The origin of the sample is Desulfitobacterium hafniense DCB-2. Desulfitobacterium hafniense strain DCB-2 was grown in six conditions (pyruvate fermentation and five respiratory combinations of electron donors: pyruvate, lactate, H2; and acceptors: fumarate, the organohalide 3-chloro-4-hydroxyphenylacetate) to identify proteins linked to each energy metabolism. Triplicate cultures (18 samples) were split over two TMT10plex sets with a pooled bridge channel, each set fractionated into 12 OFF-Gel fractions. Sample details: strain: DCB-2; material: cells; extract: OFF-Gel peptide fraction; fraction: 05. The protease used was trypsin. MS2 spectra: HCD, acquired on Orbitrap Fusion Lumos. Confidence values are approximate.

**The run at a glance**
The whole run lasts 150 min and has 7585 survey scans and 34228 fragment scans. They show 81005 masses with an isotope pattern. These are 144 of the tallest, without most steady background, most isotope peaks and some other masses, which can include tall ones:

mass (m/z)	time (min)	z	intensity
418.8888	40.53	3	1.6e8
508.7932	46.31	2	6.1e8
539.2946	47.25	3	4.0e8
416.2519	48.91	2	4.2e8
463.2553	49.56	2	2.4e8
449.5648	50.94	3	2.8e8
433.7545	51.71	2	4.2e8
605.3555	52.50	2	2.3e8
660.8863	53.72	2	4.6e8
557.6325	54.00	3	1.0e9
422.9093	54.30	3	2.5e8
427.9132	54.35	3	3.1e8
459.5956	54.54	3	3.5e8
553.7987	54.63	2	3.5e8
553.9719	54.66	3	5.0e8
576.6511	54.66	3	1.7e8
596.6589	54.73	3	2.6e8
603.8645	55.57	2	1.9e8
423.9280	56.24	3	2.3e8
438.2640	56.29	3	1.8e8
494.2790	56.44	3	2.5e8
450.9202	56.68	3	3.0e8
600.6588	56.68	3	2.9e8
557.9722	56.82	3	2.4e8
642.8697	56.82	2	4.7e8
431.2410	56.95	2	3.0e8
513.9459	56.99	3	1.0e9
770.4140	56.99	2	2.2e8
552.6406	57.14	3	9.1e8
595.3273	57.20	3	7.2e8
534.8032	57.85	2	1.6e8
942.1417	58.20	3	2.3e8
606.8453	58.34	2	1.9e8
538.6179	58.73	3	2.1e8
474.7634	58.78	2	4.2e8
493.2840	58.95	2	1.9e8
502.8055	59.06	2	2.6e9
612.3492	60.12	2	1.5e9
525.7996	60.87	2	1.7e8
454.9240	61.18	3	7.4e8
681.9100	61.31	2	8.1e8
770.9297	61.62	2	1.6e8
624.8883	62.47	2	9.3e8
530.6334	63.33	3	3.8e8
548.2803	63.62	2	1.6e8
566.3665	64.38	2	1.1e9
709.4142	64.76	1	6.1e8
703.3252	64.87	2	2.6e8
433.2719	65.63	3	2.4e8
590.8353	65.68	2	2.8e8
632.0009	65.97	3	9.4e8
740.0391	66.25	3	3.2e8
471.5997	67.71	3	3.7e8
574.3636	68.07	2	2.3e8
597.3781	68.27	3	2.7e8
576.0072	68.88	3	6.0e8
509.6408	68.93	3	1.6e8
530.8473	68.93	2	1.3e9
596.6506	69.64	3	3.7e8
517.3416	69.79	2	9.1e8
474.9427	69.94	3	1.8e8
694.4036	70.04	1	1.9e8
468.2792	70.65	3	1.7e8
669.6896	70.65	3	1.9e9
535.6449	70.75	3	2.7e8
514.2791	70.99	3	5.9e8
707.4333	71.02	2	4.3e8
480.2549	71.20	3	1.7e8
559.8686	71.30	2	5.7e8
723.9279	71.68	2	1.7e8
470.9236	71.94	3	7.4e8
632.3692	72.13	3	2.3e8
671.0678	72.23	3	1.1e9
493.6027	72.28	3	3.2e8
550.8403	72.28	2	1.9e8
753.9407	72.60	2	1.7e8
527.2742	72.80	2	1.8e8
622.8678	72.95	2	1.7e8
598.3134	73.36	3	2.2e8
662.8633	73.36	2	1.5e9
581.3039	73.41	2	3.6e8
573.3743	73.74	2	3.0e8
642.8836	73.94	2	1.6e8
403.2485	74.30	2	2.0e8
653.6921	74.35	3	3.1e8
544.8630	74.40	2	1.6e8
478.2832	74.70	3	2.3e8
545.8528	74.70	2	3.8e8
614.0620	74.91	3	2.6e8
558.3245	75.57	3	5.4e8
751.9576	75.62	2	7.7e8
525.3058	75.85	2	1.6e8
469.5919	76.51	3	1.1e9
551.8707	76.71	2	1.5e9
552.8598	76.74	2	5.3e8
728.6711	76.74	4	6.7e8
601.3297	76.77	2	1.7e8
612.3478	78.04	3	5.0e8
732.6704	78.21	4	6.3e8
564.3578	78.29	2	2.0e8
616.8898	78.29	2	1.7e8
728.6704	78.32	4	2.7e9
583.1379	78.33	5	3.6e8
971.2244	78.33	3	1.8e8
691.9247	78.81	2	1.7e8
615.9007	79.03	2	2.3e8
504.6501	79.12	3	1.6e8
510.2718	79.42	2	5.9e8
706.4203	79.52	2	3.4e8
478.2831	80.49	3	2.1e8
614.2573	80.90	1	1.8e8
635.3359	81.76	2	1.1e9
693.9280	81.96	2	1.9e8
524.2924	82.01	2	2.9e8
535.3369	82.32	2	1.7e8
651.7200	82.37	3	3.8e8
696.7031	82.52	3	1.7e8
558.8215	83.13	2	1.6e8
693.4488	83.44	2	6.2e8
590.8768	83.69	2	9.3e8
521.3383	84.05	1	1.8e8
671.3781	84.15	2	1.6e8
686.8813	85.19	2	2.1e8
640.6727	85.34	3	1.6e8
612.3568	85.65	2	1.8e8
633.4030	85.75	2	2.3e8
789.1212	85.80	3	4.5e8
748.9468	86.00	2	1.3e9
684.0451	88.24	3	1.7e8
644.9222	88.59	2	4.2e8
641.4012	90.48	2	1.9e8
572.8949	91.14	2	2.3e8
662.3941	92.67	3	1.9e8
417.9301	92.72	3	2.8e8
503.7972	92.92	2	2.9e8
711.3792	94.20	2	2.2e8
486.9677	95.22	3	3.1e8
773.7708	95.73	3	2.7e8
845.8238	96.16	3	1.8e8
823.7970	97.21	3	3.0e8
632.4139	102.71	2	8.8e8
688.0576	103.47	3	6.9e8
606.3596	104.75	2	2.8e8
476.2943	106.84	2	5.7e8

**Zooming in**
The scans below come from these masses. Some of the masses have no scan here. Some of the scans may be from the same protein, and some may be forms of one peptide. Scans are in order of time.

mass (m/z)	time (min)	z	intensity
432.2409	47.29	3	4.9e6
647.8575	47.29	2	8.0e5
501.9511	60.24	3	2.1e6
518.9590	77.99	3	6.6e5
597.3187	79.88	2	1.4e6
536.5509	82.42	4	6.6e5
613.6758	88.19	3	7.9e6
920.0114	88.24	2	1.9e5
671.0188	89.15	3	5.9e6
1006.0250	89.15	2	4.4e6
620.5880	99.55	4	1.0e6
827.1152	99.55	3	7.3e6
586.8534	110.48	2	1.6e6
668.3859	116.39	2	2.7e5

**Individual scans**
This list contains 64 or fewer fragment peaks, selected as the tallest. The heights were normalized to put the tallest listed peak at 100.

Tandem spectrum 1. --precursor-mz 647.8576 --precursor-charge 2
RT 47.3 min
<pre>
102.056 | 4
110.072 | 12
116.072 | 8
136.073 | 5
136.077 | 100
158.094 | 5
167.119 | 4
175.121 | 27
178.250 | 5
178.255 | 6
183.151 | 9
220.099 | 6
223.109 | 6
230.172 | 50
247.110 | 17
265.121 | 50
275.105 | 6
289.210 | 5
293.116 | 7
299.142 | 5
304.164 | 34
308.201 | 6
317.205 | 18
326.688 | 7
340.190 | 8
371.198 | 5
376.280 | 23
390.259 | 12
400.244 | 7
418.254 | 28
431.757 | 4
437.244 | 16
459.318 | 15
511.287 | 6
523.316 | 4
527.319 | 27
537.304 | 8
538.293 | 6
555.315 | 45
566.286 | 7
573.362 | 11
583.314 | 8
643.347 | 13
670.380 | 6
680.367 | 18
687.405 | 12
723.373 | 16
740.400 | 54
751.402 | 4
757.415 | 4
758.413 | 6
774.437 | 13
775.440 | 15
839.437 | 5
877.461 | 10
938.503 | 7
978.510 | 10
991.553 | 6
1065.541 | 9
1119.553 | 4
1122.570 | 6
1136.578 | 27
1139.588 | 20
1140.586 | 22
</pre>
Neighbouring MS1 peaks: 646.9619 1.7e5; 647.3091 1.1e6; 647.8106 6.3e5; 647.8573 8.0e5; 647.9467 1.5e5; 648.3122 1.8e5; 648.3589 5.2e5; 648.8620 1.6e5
Likeliest peptide: [TMT6plex]-STHPPIEER, firm, 99%
From: Protease HtpX homolog (htpX, B8G2E4)
Interpreted peaks:
| m/z | ion |
|---|---|
| 740.40 | y6 |
| 230.17 | whole tag |
| 555.32 | b3 |
| 304.16 | y2 |
| 418.25 | b2 |
| 175.12 | y1 |
| 527.32 | a3 |
| 317.21 | b1 |
| 437.24 | int. PPIE |
| 723.37 | y6-NH3 |
| 643.35 | y5 |
| 390.26 | a2 |
| 110.07 | H immonium |
| 877.46 | y7 |
| 978.51 | y8 |
| 537.30 | b3-H2O |
| 340.19 | int. PIE |
| 400.24 | b2-H2O |
| 566.29 | int. PPIEE |
| 326.69 | b4++ |
| 308.20 | int. PPI |
| 991.55 | b7 |
| 289.21 | a1 |
| 158.09 | y1-NH3 |
| 431.76 | b6++ |
| 102.06 | E immonium |

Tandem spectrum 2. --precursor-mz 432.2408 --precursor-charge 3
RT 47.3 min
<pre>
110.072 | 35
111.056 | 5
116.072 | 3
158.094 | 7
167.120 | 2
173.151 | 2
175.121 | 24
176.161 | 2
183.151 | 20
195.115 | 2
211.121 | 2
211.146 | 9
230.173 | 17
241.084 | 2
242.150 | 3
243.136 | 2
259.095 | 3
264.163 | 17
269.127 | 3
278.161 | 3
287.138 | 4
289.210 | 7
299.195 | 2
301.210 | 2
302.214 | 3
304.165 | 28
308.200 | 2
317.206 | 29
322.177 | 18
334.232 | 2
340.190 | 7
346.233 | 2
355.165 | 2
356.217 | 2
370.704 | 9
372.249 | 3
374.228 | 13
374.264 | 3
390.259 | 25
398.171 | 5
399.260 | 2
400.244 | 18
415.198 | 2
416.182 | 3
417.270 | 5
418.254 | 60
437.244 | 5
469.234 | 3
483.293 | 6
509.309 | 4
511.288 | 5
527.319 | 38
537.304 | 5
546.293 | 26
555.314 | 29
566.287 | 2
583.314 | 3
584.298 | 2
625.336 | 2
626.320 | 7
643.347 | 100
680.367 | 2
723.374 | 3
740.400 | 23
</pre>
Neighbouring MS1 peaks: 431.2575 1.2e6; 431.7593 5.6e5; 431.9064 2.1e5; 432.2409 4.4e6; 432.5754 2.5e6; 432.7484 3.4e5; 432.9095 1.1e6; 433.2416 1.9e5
The same neutral mass as scan 1, at another charge and at about the same time. Shared peaks include that scan's b1, b2, b3, y1, y2, y5 and y6.
Likeliest peptide: [TMT6plex]-STHPPIEER, firm, 99%
From: Protease HtpX homolog (htpX, B8G2E4)
Interpreted peaks:
| m/z | ion |
|---|---|
| 643.35 | y5 |
| 418.25 | b2 |
| 527.32 | a3 |
| 110.07 | H immonium |
| 555.31 | b3 |
| 317.21 | b1 |
| 304.17 | y2 |
| 546.29 | y4 |
| 390.26 | a2 |
| 175.12 | y1 |
| 740.40 | y6 |
| 183.15 | int. PI-CO |
| 322.18 | y5++ |
| 400.24 | b2-H2O |
| 230.17 | whole tag |
| 211.15 | int. PI |
| 370.70 | y6++ |
| 340.19 | int. PIE |
| 626.32 | y5-NH3 |
| 289.21 | a1 |
| 158.09 | y1-NH3 |
| 537.30 | b3-H2O |
| 437.24 | int. PPIE |
| 287.14 | y2-NH3 |
| 416.18 | y3-NH3 |
| 469.23 | int. PIEE |
| 278.16 | b3++ |
| 259.10 | int. EE |
| 723.37 | y6-NH3 |
| 625.34 | y5-H2O |
| 415.20 | y3-H2O |
| 308.20 | int. PPI |
| 566.29 | int. PPIEE |
| 243.14 | int. IE |
| 167.12 | int. PP-CO |
| 195.12 | int. PP |
| 241.08 | int. EE-H2O |

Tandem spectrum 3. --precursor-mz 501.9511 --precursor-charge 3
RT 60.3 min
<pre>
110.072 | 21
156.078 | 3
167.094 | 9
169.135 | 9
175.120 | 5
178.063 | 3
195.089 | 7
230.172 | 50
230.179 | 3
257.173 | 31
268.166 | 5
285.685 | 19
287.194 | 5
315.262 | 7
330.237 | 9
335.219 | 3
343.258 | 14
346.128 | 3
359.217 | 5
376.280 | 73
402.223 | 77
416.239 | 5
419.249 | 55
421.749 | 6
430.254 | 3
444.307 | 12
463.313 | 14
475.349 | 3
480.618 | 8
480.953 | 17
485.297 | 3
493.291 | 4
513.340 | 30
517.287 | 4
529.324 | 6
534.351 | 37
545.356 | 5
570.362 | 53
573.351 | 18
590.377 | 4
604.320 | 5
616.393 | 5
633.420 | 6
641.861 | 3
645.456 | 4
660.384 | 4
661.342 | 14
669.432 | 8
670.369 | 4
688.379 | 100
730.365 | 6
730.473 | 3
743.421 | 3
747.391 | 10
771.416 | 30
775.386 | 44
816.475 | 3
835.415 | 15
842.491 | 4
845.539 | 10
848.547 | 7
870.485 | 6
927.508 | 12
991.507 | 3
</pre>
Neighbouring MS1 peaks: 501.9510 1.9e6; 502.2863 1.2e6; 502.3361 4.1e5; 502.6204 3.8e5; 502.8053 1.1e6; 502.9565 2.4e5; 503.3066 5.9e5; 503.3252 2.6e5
Likeliest peptide: [TMT6plex]-ITEDM[Oxidation]VGHK[TMT6plex], firm, 99%
From: Small ribosomal subunit protein uS19 (rpsS, B8G1X0)
Interpreted peaks:
| m/z | ion |
|---|---|
| 688.38 | b4 |
| 376.28 | y1 |
| 570.36 | y3 |
| 230.17 | whole tag |
| 257.17 | y2++ |
| 771.42 | b5-CH4SO |
| 513.34 | y2 |
| 110.07 | H immonium |
| 285.69 | y3++ |
| 573.35 | b3 |
| 835.42 | b5 |
| 343.26 | b1 |
| 444.31 | b2 |
| 927.51 | b7-CH4SO |
| 167.09 | int. GH-CO |
| 480.62 | parent-CH4SO+++ |
| 669.43 | y4 |
| 195.09 | int. GH |
| 315.26 | a1 |
| 870.49 | b6-CH4SO |
| 545.36 | a3 |
| 660.38 | a4 |
| 670.37 | b4-H2O |
| 991.51 | b7 |
| 335.22 | y4++ |
| 816.48 | y5 |
| 346.13 | int. TED |

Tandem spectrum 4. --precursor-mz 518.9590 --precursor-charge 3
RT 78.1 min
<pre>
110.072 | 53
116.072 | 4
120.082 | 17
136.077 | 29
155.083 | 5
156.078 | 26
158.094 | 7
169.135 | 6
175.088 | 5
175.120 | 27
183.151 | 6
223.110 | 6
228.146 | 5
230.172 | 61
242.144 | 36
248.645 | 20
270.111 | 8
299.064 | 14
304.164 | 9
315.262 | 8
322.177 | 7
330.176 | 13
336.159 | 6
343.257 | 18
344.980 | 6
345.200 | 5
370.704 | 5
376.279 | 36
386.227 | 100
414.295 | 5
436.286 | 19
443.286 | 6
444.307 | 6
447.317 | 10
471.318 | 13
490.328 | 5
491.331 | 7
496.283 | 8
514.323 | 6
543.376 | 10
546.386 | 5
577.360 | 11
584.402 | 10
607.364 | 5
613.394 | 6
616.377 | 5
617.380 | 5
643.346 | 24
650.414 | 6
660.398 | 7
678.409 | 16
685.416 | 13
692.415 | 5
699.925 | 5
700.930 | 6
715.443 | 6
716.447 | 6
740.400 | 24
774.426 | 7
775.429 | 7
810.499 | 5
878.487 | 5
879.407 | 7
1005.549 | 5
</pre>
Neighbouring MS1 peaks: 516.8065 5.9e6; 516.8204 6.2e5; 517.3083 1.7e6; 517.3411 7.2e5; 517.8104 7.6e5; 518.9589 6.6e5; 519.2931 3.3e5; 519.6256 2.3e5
Against scan 1, this peptide measures about 260.15 Da heavier. Shared peaks include scan 1's y1, y2, y5 and y6. Moved by the same mass: that scan's b1 to 577.36 (b3 here), b2 to 678.41 (b4 here).
Likeliest peptide: [TMT6plex]-LFSTHPPIEER, firm, 99%
From: Protease HtpX homolog (htpX, B8G2E4)
Interpreted peaks:
| m/z | ion |
|---|---|
| 230.17 | whole tag |
| 110.07 | H immonium |
| 175.12 | y1 |
| 740.40 | y6 |
| 643.35 | y5 |
| 343.26 | b1 |
| 120.08 | F immonium |
| 678.41 | b4 |
| 577.36 | b3 |
| 304.16 | y2 |
| 496.28 | b7-H2O++ |
| 315.26 | a1 |
| 660.40 | b4-H2O |
| 158.09 | y1-NH3 |
| 322.18 | y5++ |
| 336.16 | int. FST |
| 650.41 | a4 |
| 370.70 | y6++ |
| 490.33 | b2 |

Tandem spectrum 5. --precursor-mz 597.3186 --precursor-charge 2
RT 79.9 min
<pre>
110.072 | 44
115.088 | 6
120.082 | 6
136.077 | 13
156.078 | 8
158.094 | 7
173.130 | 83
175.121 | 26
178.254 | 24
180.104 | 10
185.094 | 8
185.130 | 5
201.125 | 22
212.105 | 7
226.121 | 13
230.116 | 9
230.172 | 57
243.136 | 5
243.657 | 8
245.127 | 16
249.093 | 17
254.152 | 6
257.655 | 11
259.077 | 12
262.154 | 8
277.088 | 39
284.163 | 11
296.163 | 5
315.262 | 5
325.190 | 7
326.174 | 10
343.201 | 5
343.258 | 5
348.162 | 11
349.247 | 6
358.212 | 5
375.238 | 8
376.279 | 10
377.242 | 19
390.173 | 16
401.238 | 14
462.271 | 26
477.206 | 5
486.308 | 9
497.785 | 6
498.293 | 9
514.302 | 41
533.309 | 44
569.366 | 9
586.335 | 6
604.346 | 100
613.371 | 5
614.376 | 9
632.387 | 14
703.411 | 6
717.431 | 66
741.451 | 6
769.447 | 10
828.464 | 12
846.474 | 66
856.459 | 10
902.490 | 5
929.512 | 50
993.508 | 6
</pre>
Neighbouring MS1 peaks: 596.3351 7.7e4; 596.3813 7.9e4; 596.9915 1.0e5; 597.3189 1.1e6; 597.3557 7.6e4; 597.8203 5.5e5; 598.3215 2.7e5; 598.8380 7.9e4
Likeliest peptide: SLM[Oxidation]ELAASISR, firm, 99%
From: Threonine--tRNA ligase (thrS, B8FZH0)
Interpreted peaks:
| m/z | ion |
|---|---|
| 604.35 | y6 |
| 173.13 | a2 |
| 846.47 | y8 |
| 717.43 | y7 |
| 929.51 | y9-CH4SO |
| 533.31 | y5 |
| 277.09 | int. M[Oxidation]E |
| 175.12 | y1 |
| 462.27 | y4 |
| 201.13 | b2 |
| 249.09 | int. M[Oxidation]E-CO |
| 245.13 | y2-NH3 |
| 390.17 | int. LM[Oxidation]E |
| 828.46 | y8-H2O |
| 259.08 | int. M[Oxidation]E-H2O |
| 348.16 | b3 |
| 284.16 | b3-CH4SO |
| 230.12 | int. AAS |
| 375.24 | y3 |
| 262.15 | y2 |
| 158.09 | y1-NH3 |
| 212.11 | int. AAS-H2O |
| 993.51 | y9 |
| 586.34 | y6-H2O |
| 243.14 | int. EL |
| 358.21 | y3-NH3 |
| 185.13 | int. LA |
| 477.21 | b4 |
| 343.20 | int. LAAS |

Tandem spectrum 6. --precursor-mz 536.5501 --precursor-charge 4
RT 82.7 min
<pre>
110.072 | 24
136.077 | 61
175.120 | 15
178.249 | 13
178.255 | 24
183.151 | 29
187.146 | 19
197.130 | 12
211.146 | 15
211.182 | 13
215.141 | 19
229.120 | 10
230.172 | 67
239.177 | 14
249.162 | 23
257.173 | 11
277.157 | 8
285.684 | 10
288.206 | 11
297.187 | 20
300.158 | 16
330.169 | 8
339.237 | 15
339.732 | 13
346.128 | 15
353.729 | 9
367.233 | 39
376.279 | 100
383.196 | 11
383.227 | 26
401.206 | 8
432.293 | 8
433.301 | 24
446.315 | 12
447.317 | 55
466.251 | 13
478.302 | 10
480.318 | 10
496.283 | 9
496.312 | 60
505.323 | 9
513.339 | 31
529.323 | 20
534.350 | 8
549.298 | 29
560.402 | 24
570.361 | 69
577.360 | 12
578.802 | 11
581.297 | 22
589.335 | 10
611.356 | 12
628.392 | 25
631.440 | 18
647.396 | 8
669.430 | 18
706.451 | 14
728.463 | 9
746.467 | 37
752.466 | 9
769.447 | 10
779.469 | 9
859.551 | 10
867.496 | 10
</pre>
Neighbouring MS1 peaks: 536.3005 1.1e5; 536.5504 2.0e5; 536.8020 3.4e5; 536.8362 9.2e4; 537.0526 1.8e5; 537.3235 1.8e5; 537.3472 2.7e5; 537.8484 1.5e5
Against scan 3, this peptide measures about 639.34 Da heavier. Shared peaks include scan 3's y1, y2, y2++, y3, y3++ and y4.
Likeliest peptide: [TMT6plex]-H[Oxidation]IPIYITEDM[Oxidation]VGHK[TMT6plex], fair, 65%; else [TMT6plex]-HIP[Oxidation]IYITEDM[Oxidation]VGHK[TMT6plex], speculative, 10%; else none of these, speculative, 25%
The fragments leave the site open.
From: Small ribosomal subunit protein uS19 (rpsS, B8G1X0), if the peptide is right
Interpreted peaks (top candidate):
| m/z | ion |
|---|---|
| 376.28 | y1 |
| 570.36 | y3 |
| 230.17 | whole tag |
| 136.08 | Y immonium |
| 496.31 | b2 |
| 513.34 | y2 |
| 549.30 | y8-CH4SO++ |
| 383.23 | b1 |
| 110.07 | H immonium |
| 581.30 | y8++ |
| 297.19 | b3++ |
| 669.43 | y4 |
| 346.13 | int. TED |
| 706.45 | b4 |
| 466.25 | y6++ |
| 257.17 | y2++ |
| 285.68 | y3++ |
| 867.50 | y6-CH4SO |
| 478.30 | b2-H2O |
| 752.47 | y5-CH4SO |
| 353.73 | b4++ |

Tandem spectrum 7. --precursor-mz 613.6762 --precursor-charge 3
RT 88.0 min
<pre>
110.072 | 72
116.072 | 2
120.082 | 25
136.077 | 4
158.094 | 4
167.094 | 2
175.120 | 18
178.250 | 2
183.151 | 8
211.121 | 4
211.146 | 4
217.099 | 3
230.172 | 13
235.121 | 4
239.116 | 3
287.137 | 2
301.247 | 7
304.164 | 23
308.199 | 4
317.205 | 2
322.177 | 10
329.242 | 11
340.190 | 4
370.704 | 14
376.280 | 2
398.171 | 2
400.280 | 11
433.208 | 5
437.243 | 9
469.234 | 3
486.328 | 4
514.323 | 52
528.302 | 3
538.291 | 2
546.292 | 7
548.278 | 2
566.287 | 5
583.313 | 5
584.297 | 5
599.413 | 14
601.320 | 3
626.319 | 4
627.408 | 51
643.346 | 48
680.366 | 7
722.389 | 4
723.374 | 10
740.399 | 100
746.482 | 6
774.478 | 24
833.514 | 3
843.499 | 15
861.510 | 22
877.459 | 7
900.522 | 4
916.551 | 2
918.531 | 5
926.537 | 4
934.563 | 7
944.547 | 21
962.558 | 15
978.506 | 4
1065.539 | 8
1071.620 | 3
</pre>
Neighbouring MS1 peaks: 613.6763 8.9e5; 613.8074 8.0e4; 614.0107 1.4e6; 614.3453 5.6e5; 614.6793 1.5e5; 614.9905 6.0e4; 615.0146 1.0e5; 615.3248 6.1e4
Against scan 4, this peptide measures about 284.15 Da heavier. Recurring here: scan 4's y1, y2, y5, y5++, y6 and y6++. Shifted by that mass: that scan's b1 to 627.41 (b4 here), b2 to 774.48 (b5 here), b3 to 861.51 (b6 here), b4 to 962.56 (b7 here).
Likeliest peptide: [TMT6plex]-VANLFSTHPPIEER, firm, 99%
From: Protease HtpX homolog (htpX, B8G2E4)
Interpreted peaks:
| m/z | ion |
|---|---|
| 740.40 | y6 |
| 110.07 | H immonium |
| 514.32 | b3 |
| 627.41 | b4 |
| 643.35 | y5 |
| 120.08 | F immonium |
| 774.48 | b5 |
| 304.16 | y2 |
| 861.51 | b6 |
| 944.55 | b7-H2O |
| 175.12 | y1 |
| 843.50 | b6-H2O |
| 962.56 | b7 |
| 370.70 | y6++ |
| 599.41 | a4 |
| 230.17 | whole tag |
| 329.24 | b1 |
| 400.28 | b2 |
| 723.37 | y6-NH3 |
| 322.18 | y5++ |
| 437.24 | int. PPIE |
| 183.15 | int. PI-CO |
| 1065.54 | y9 |
| 546.29 | y4 |
| 934.56 | a7 |
| 877.46 | y7 |
| 301.25 | a1 |
| 746.48 | a5 |
| 433.21 | y3 |
| 566.29 | int. PPIEE |
| 211.15 | int. PI |
| 340.19 | int. PIE |
| 486.33 | a3 |
| 308.20 | int. PPI |
| 626.32 | y5-NH3 |
| 235.12 | int. HP |
| 978.51 | y8 |
| 158.09 | y1-NH3 |
| 211.12 | int. TH-CO |
| 722.39 | y6-H2O |
| 833.51 | a6 |
| 469.23 | int. PIEE |
| 239.12 | int. TH |
| 287.14 | y2-NH3 |

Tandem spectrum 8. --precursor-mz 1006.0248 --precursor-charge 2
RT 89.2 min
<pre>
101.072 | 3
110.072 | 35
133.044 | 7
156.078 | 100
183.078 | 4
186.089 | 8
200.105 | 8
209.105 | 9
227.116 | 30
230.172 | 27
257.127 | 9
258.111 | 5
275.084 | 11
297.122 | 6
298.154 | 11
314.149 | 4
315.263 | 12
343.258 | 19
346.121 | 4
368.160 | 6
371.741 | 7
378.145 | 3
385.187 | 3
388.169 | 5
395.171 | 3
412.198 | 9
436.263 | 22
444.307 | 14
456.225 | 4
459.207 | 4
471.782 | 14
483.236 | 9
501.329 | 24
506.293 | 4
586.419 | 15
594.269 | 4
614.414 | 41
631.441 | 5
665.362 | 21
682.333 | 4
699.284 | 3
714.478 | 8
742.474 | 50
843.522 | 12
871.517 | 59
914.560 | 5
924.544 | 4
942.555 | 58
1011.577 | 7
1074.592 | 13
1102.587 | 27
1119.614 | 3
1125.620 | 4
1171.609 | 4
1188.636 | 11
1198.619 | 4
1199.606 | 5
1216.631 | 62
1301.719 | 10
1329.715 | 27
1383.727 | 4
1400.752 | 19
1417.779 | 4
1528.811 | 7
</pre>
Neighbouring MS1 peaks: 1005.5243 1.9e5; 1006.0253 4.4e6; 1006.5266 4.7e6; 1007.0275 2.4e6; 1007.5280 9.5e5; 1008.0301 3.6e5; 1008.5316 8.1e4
Likeliest peptide: [TMT6plex]-LTGLQEAC[Carbamidomethyl]NLAQANAAH, firm, 99%
From: Phage shock protein A, PspA (Dhaf_3075, B8G037)
Interpreted peaks:
| m/z | ion |
|---|---|
| 156.08 | y1 |
| 1216.63 | b9 |
| 871.52 | b6 |
| 942.56 | b7 |
| 742.47 | b5 |
| 614.41 | b4 |
| 110.07 | H immonium |
| 227.12 | y2 |
| 230.17 | whole tag |
| 1329.72 | b10 |
| 1102.59 | b8 |
| 501.33 | b3 |
| 343.26 | b1 |
| 1400.75 | b11 |
| 586.42 | a4 |
| 444.31 | b2 |
| 1074.59 | a8 |
| 843.52 | a6 |
| 315.26 | a1 |
| 275.08 | int. C[Carbamidomethyl]N |
| 298.15 | y3 |
| 1188.64 | a9 |
| 1301.72 | a10 |
| 257.13 | int. ANA |
| 483.24 | y5 |
| 412.20 | y4 |
| 209.11 | y2-H2O |
| 714.48 | a5 |
| 186.09 | int. AN |
| 200.11 | int. AQ |
| 1528.81 | b12 |
| 133.04 | C(cam) immonium |
| 914.56 | a7 |
| 258.11 | int. QE |
| 388.17 | int. C[Carbamidomethyl]NL |
| 1199.61 | b9-NH3 |
| 594.27 | y6-NH3 |
| 459.21 | int. AC[Carbamidomethyl]NL |
| 1198.62 | b9-H2O |
| 346.12 | int. AC[Carbamidomethyl]N |
| 682.33 | y7 |
| 924.54 | b7-H2O |
| 1383.73 | b11-NH3 |
| 314.15 | int. QAN |
| 385.19 | int. AQAN |
| 101.07 | Q immonium |
| 395.17 | y4-NH3 |

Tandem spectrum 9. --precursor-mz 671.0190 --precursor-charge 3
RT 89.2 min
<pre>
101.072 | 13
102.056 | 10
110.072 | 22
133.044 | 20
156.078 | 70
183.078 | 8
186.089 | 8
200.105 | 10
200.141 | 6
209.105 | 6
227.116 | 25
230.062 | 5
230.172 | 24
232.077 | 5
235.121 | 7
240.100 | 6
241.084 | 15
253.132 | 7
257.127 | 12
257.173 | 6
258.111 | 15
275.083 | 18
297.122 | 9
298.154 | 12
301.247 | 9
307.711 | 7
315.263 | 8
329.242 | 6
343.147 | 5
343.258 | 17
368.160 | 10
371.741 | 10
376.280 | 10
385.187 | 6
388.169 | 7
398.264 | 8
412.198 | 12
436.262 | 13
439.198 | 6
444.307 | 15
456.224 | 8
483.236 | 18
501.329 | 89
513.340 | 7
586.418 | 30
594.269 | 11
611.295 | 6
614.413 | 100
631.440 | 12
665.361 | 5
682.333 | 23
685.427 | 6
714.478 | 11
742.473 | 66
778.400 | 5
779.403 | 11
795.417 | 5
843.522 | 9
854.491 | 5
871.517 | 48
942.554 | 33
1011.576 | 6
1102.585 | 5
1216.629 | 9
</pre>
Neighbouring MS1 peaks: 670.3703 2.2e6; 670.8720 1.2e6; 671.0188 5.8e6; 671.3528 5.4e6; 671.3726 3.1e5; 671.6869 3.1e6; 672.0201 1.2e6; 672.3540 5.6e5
The same neutral mass as scan 8, at another charge and at about the same time. The peaks in common include scan 8's b8, b9, y1, y2, y3, y4, y5 and y7.
Likeliest peptide: [TMT6plex]-LTGLQEAC[Carbamidomethyl]NLAQANAAH, firm, 99%
From: Phage shock protein A, PspA (Dhaf_3075, B8G037)
Interpreted peaks:
| m/z | ion |
|---|---|
| 614.41 | b4 |
| 501.33 | b3 |
| 156.08 | y1 |
| 742.47 | b5 |
| 871.52 | b6 |
| 942.55 | b7 |
| 586.42 | a4 |
| 227.12 | y2 |
| 230.17 | whole tag |
| 682.33 | y7 |
| 110.07 | H immonium |
| 133.04 | C(cam) immonium |
| 275.08 | int. C[Carbamidomethyl]N |
| 483.24 | y5 |
| 343.26 | b1 |
| 444.31 | b2 |
| 258.11 | int. QE |
| 101.07 | Q immonium |
| 412.20 | y4 |
| 257.13 | int. ANA |
| 298.15 | y3 |
| 714.48 | a5 |
| 594.27 | y6-NH3 |
| 102.06 | E immonium |
| 200.11 | int. AQ |
| 1216.63 | b9 |
| 843.52 | a6 |
| 315.26 | a1 |
| 186.09 | int. AN |
| 388.17 | int. C[Carbamidomethyl]NL |
| 611.30 | y6 |
| 385.19 | int. AQAN |
| 240.10 | int. QE-H2O |
| 209.11 | y2-H2O |
| 854.49 | b6-NH3 |
| 232.08 | int. AC[Carbamidomethyl] |
| 795.42 | y8 |
| 1102.59 | b8 |

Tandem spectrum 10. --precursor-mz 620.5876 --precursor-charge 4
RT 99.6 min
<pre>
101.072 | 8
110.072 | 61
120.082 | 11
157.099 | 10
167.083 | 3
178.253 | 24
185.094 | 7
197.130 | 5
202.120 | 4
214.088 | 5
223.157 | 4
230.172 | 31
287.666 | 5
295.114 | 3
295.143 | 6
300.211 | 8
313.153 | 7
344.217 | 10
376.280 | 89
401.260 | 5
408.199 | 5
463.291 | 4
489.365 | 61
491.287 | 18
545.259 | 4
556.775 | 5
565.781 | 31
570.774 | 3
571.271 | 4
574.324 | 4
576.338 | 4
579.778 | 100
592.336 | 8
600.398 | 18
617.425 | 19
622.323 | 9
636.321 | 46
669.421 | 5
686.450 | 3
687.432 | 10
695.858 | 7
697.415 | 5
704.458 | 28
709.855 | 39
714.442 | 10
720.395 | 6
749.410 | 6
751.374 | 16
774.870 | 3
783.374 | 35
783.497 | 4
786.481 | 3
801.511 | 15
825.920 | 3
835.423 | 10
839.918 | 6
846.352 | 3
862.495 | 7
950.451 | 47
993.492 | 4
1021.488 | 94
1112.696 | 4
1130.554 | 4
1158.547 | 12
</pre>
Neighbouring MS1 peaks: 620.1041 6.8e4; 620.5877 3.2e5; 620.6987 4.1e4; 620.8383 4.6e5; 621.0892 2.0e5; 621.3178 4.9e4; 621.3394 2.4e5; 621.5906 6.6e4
Likeliest peptide: [TMT6plex]-NFTQDDAHIFM[Oxidation]LPSQIK[TMT6plex], firm, 99%
From: Threonine--tRNA ligase (thrS, B8FZH0)
Interpreted peaks:
| m/z | ion |
|---|---|
| 579.78 | b8++ |
| 1021.49 | b7 |
| 376.28 | y1 |
| 110.07 | H immonium |
| 489.37 | y2 |
| 950.45 | b6 |
| 636.32 | b9++ |
| 709.86 | b10++ |
| 783.37 | b11++ |
| 230.17 | whole tag |
| 704.46 | y4 |
| 617.43 | y3 |
| 600.40 | y3-NH3 |
| 491.29 | b2 |
| 801.51 | y5 |
| 1158.55 | b8 |
| 120.08 | F immonium |
| 835.42 | b5 |
| 344.22 | b1 |
| 687.43 | y4-NH3 |
| 157.10 | int. PS-CO |
| 592.34 | b3 |
| 101.07 | Q immonium |
| 313.15 | int. PSQ |
| 185.09 | int. PS |
| 720.40 | b4 |
| 295.14 | int. PSQ-H2O |
| 839.92 | b12++ |
| 408.20 | int. IFM[Oxidation] |
| 401.26 | y5++ |
| 574.32 | b3-H2O |
| 571.27 | b8-H2O++ isotope |
| 993.49 | a7 |
| 545.26 | int. HIFM[Oxidation] |
| 463.29 | a2 |
| 1130.55 | a8 |
| 783.50 | y5-H2O |
| 686.45 | y4-H2O |
| 167.08 | int. PS-H2O |
| 570.77 | b8-H2O++ |
| 295.11 | int. FM[Oxidation] |

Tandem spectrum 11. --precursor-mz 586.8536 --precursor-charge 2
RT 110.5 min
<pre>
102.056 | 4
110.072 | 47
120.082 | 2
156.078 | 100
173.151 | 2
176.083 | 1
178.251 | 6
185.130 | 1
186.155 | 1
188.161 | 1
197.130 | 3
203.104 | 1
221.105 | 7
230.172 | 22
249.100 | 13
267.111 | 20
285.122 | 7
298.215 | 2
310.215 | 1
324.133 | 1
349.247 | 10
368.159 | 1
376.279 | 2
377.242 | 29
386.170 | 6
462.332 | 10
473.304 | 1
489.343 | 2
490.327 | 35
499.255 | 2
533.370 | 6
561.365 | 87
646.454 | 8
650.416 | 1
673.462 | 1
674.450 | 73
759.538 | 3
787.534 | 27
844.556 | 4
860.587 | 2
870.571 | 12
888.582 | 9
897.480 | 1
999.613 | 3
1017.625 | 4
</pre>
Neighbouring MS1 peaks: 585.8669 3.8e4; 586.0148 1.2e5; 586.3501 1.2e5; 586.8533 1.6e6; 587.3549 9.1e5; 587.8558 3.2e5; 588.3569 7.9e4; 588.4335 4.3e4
Likeliest peptide: [TMT6plex]-FIALLTEH, firm, 99%
From: Threonine--tRNA ligase (thrS, B8FZH0)
Interpreted peaks:
| m/z | ion |
|---|---|
| 156.08 | y1 |
| 561.37 | b3 |
| 674.45 | b4 |
| 110.07 | H immonium |
| 490.33 | b2 |
| 377.24 | b1 |
| 787.53 | b5 |
| 230.17 | whole tag |
| 267.11 | y2-H2O |
| 870.57 | b6-H2O |
| 349.25 | a1 |
| 462.33 | a2 |
| 888.58 | b6 |
| 646.45 | a4 |
| 285.12 | y2 |
| 386.17 | y3 |
| 533.37 | a3 |
| 1017.63 | b7 |
| 102.06 | E immonium |
| 999.61 | b7-H2O |
| 759.54 | a5 |
| 120.08 | F immonium |
| 499.26 | y4 |
| 860.59 | a6 |
| 298.22 | int. IAL |
| 368.16 | y3-H2O |
| 185.13 | int. IA |

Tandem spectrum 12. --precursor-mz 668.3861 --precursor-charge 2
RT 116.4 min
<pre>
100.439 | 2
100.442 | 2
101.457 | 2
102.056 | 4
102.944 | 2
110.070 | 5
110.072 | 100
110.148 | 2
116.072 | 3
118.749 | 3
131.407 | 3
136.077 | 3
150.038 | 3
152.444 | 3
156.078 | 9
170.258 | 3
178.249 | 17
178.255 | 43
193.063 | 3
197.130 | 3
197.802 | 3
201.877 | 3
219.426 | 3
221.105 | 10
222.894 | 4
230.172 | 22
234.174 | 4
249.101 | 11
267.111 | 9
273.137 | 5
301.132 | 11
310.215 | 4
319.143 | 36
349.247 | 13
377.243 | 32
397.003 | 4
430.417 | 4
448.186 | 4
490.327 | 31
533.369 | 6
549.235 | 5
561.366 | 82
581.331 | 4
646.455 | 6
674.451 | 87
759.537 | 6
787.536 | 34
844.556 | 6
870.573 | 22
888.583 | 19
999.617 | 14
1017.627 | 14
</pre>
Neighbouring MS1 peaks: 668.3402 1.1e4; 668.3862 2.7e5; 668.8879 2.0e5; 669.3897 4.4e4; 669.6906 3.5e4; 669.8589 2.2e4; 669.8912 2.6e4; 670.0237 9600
Against scan 11, this peptide measures about 163.07 Da heavier. Shared peaks include that scan's b1, b2, b3, b4, b5, b6 and b7. Shifted by that mass: that scan's y1 to 319.14 (y2 here), y2 to 448.19 (y3 here), y3 to 549.24 (y4 here).
Likeliest peptide: [TMT6plex]-FIALLTEHY, firm, 99%
From: Threonine--tRNA ligase (thrS, B8FZH0)
Interpreted peaks:
| m/z | ion |
|---|---|
| 110.07 | H immonium |
| 674.45 | b4 |
| 561.37 | b3 |
| 319.14 | y2 |
| 787.54 | b5 |
| 377.24 | b1 |
| 490.33 | b2 |
| 870.57 | b6-H2O |
| 230.17 | whole tag |
| 888.58 | b6 |
| 999.62 | b7-H2O |
| 1017.63 | b7 |
| 349.25 | a1 |
| 249.10 | int. EH-H2O |
| 301.13 | y2-H2O |
| 267.11 | int. EH |
| 533.37 | a3 |
| 646.46 | a4 |
| 759.54 | a5 |
| 549.24 | y4 |
| 102.06 | E immonium |
| 448.19 | y3 |
| 136.08 | Y immonium |

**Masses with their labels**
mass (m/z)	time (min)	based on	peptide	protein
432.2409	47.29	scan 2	[TMT6plex]-STHPPIEER	htpX
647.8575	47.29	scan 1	[TMT6plex]-STHPPIEER	htpX
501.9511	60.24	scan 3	[TMT6plex]-ITEDM[Oxidation]VGHK[TMT6plex]	rpsS
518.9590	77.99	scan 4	[TMT6plex]-LFSTHPPIEER	htpX
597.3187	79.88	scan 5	SLM[Oxidation]ELAASISR	thrS
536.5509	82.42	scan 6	[TMT6plex]-H[Oxidation]IPIYITEDM[Oxidation]VGHK[TMT6plex] (uncertain)	rpsS, if the peptide is right
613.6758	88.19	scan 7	[TMT6plex]-VANLFSTHPPIEER	htpX
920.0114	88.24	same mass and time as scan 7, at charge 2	[TMT6plex]-VANLFSTHPPIEER	htpX
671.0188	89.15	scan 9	[TMT6plex]-LTGLQEAC[Carbamidomethyl]NLAQANAAH	Phage shock protein A, PspA (B8G037)
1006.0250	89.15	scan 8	[TMT6plex]-LTGLQEAC[Carbamidomethyl]NLAQANAAH	Phage shock protein A, PspA (B8G037)
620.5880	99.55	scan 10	[TMT6plex]-NFTQDDAHIFM[Oxidation]LPSQIK[TMT6plex]	thrS
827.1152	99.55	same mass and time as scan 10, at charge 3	[TMT6plex]-NFTQDDAHIFM[Oxidation]LPSQIK[TMT6plex]	thrS
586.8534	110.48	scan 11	[TMT6plex]-FIALLTEH	thrS
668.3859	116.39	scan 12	[TMT6plex]-FIALLTEHY	thrS

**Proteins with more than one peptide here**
- Scans 1, 2, 4 and 7: 3 peptides of Protease HtpX homolog (htpX, B8G2E4). These scans cover residues 262-275 of its 285 residues.
- Scans 5, 10, 11 and 12: 4 peptides of Threonine--tRNA ligase (thrS, B8FZH0). These scans cover residues 20-30, 378-394 and 520-528 of its 639 residues.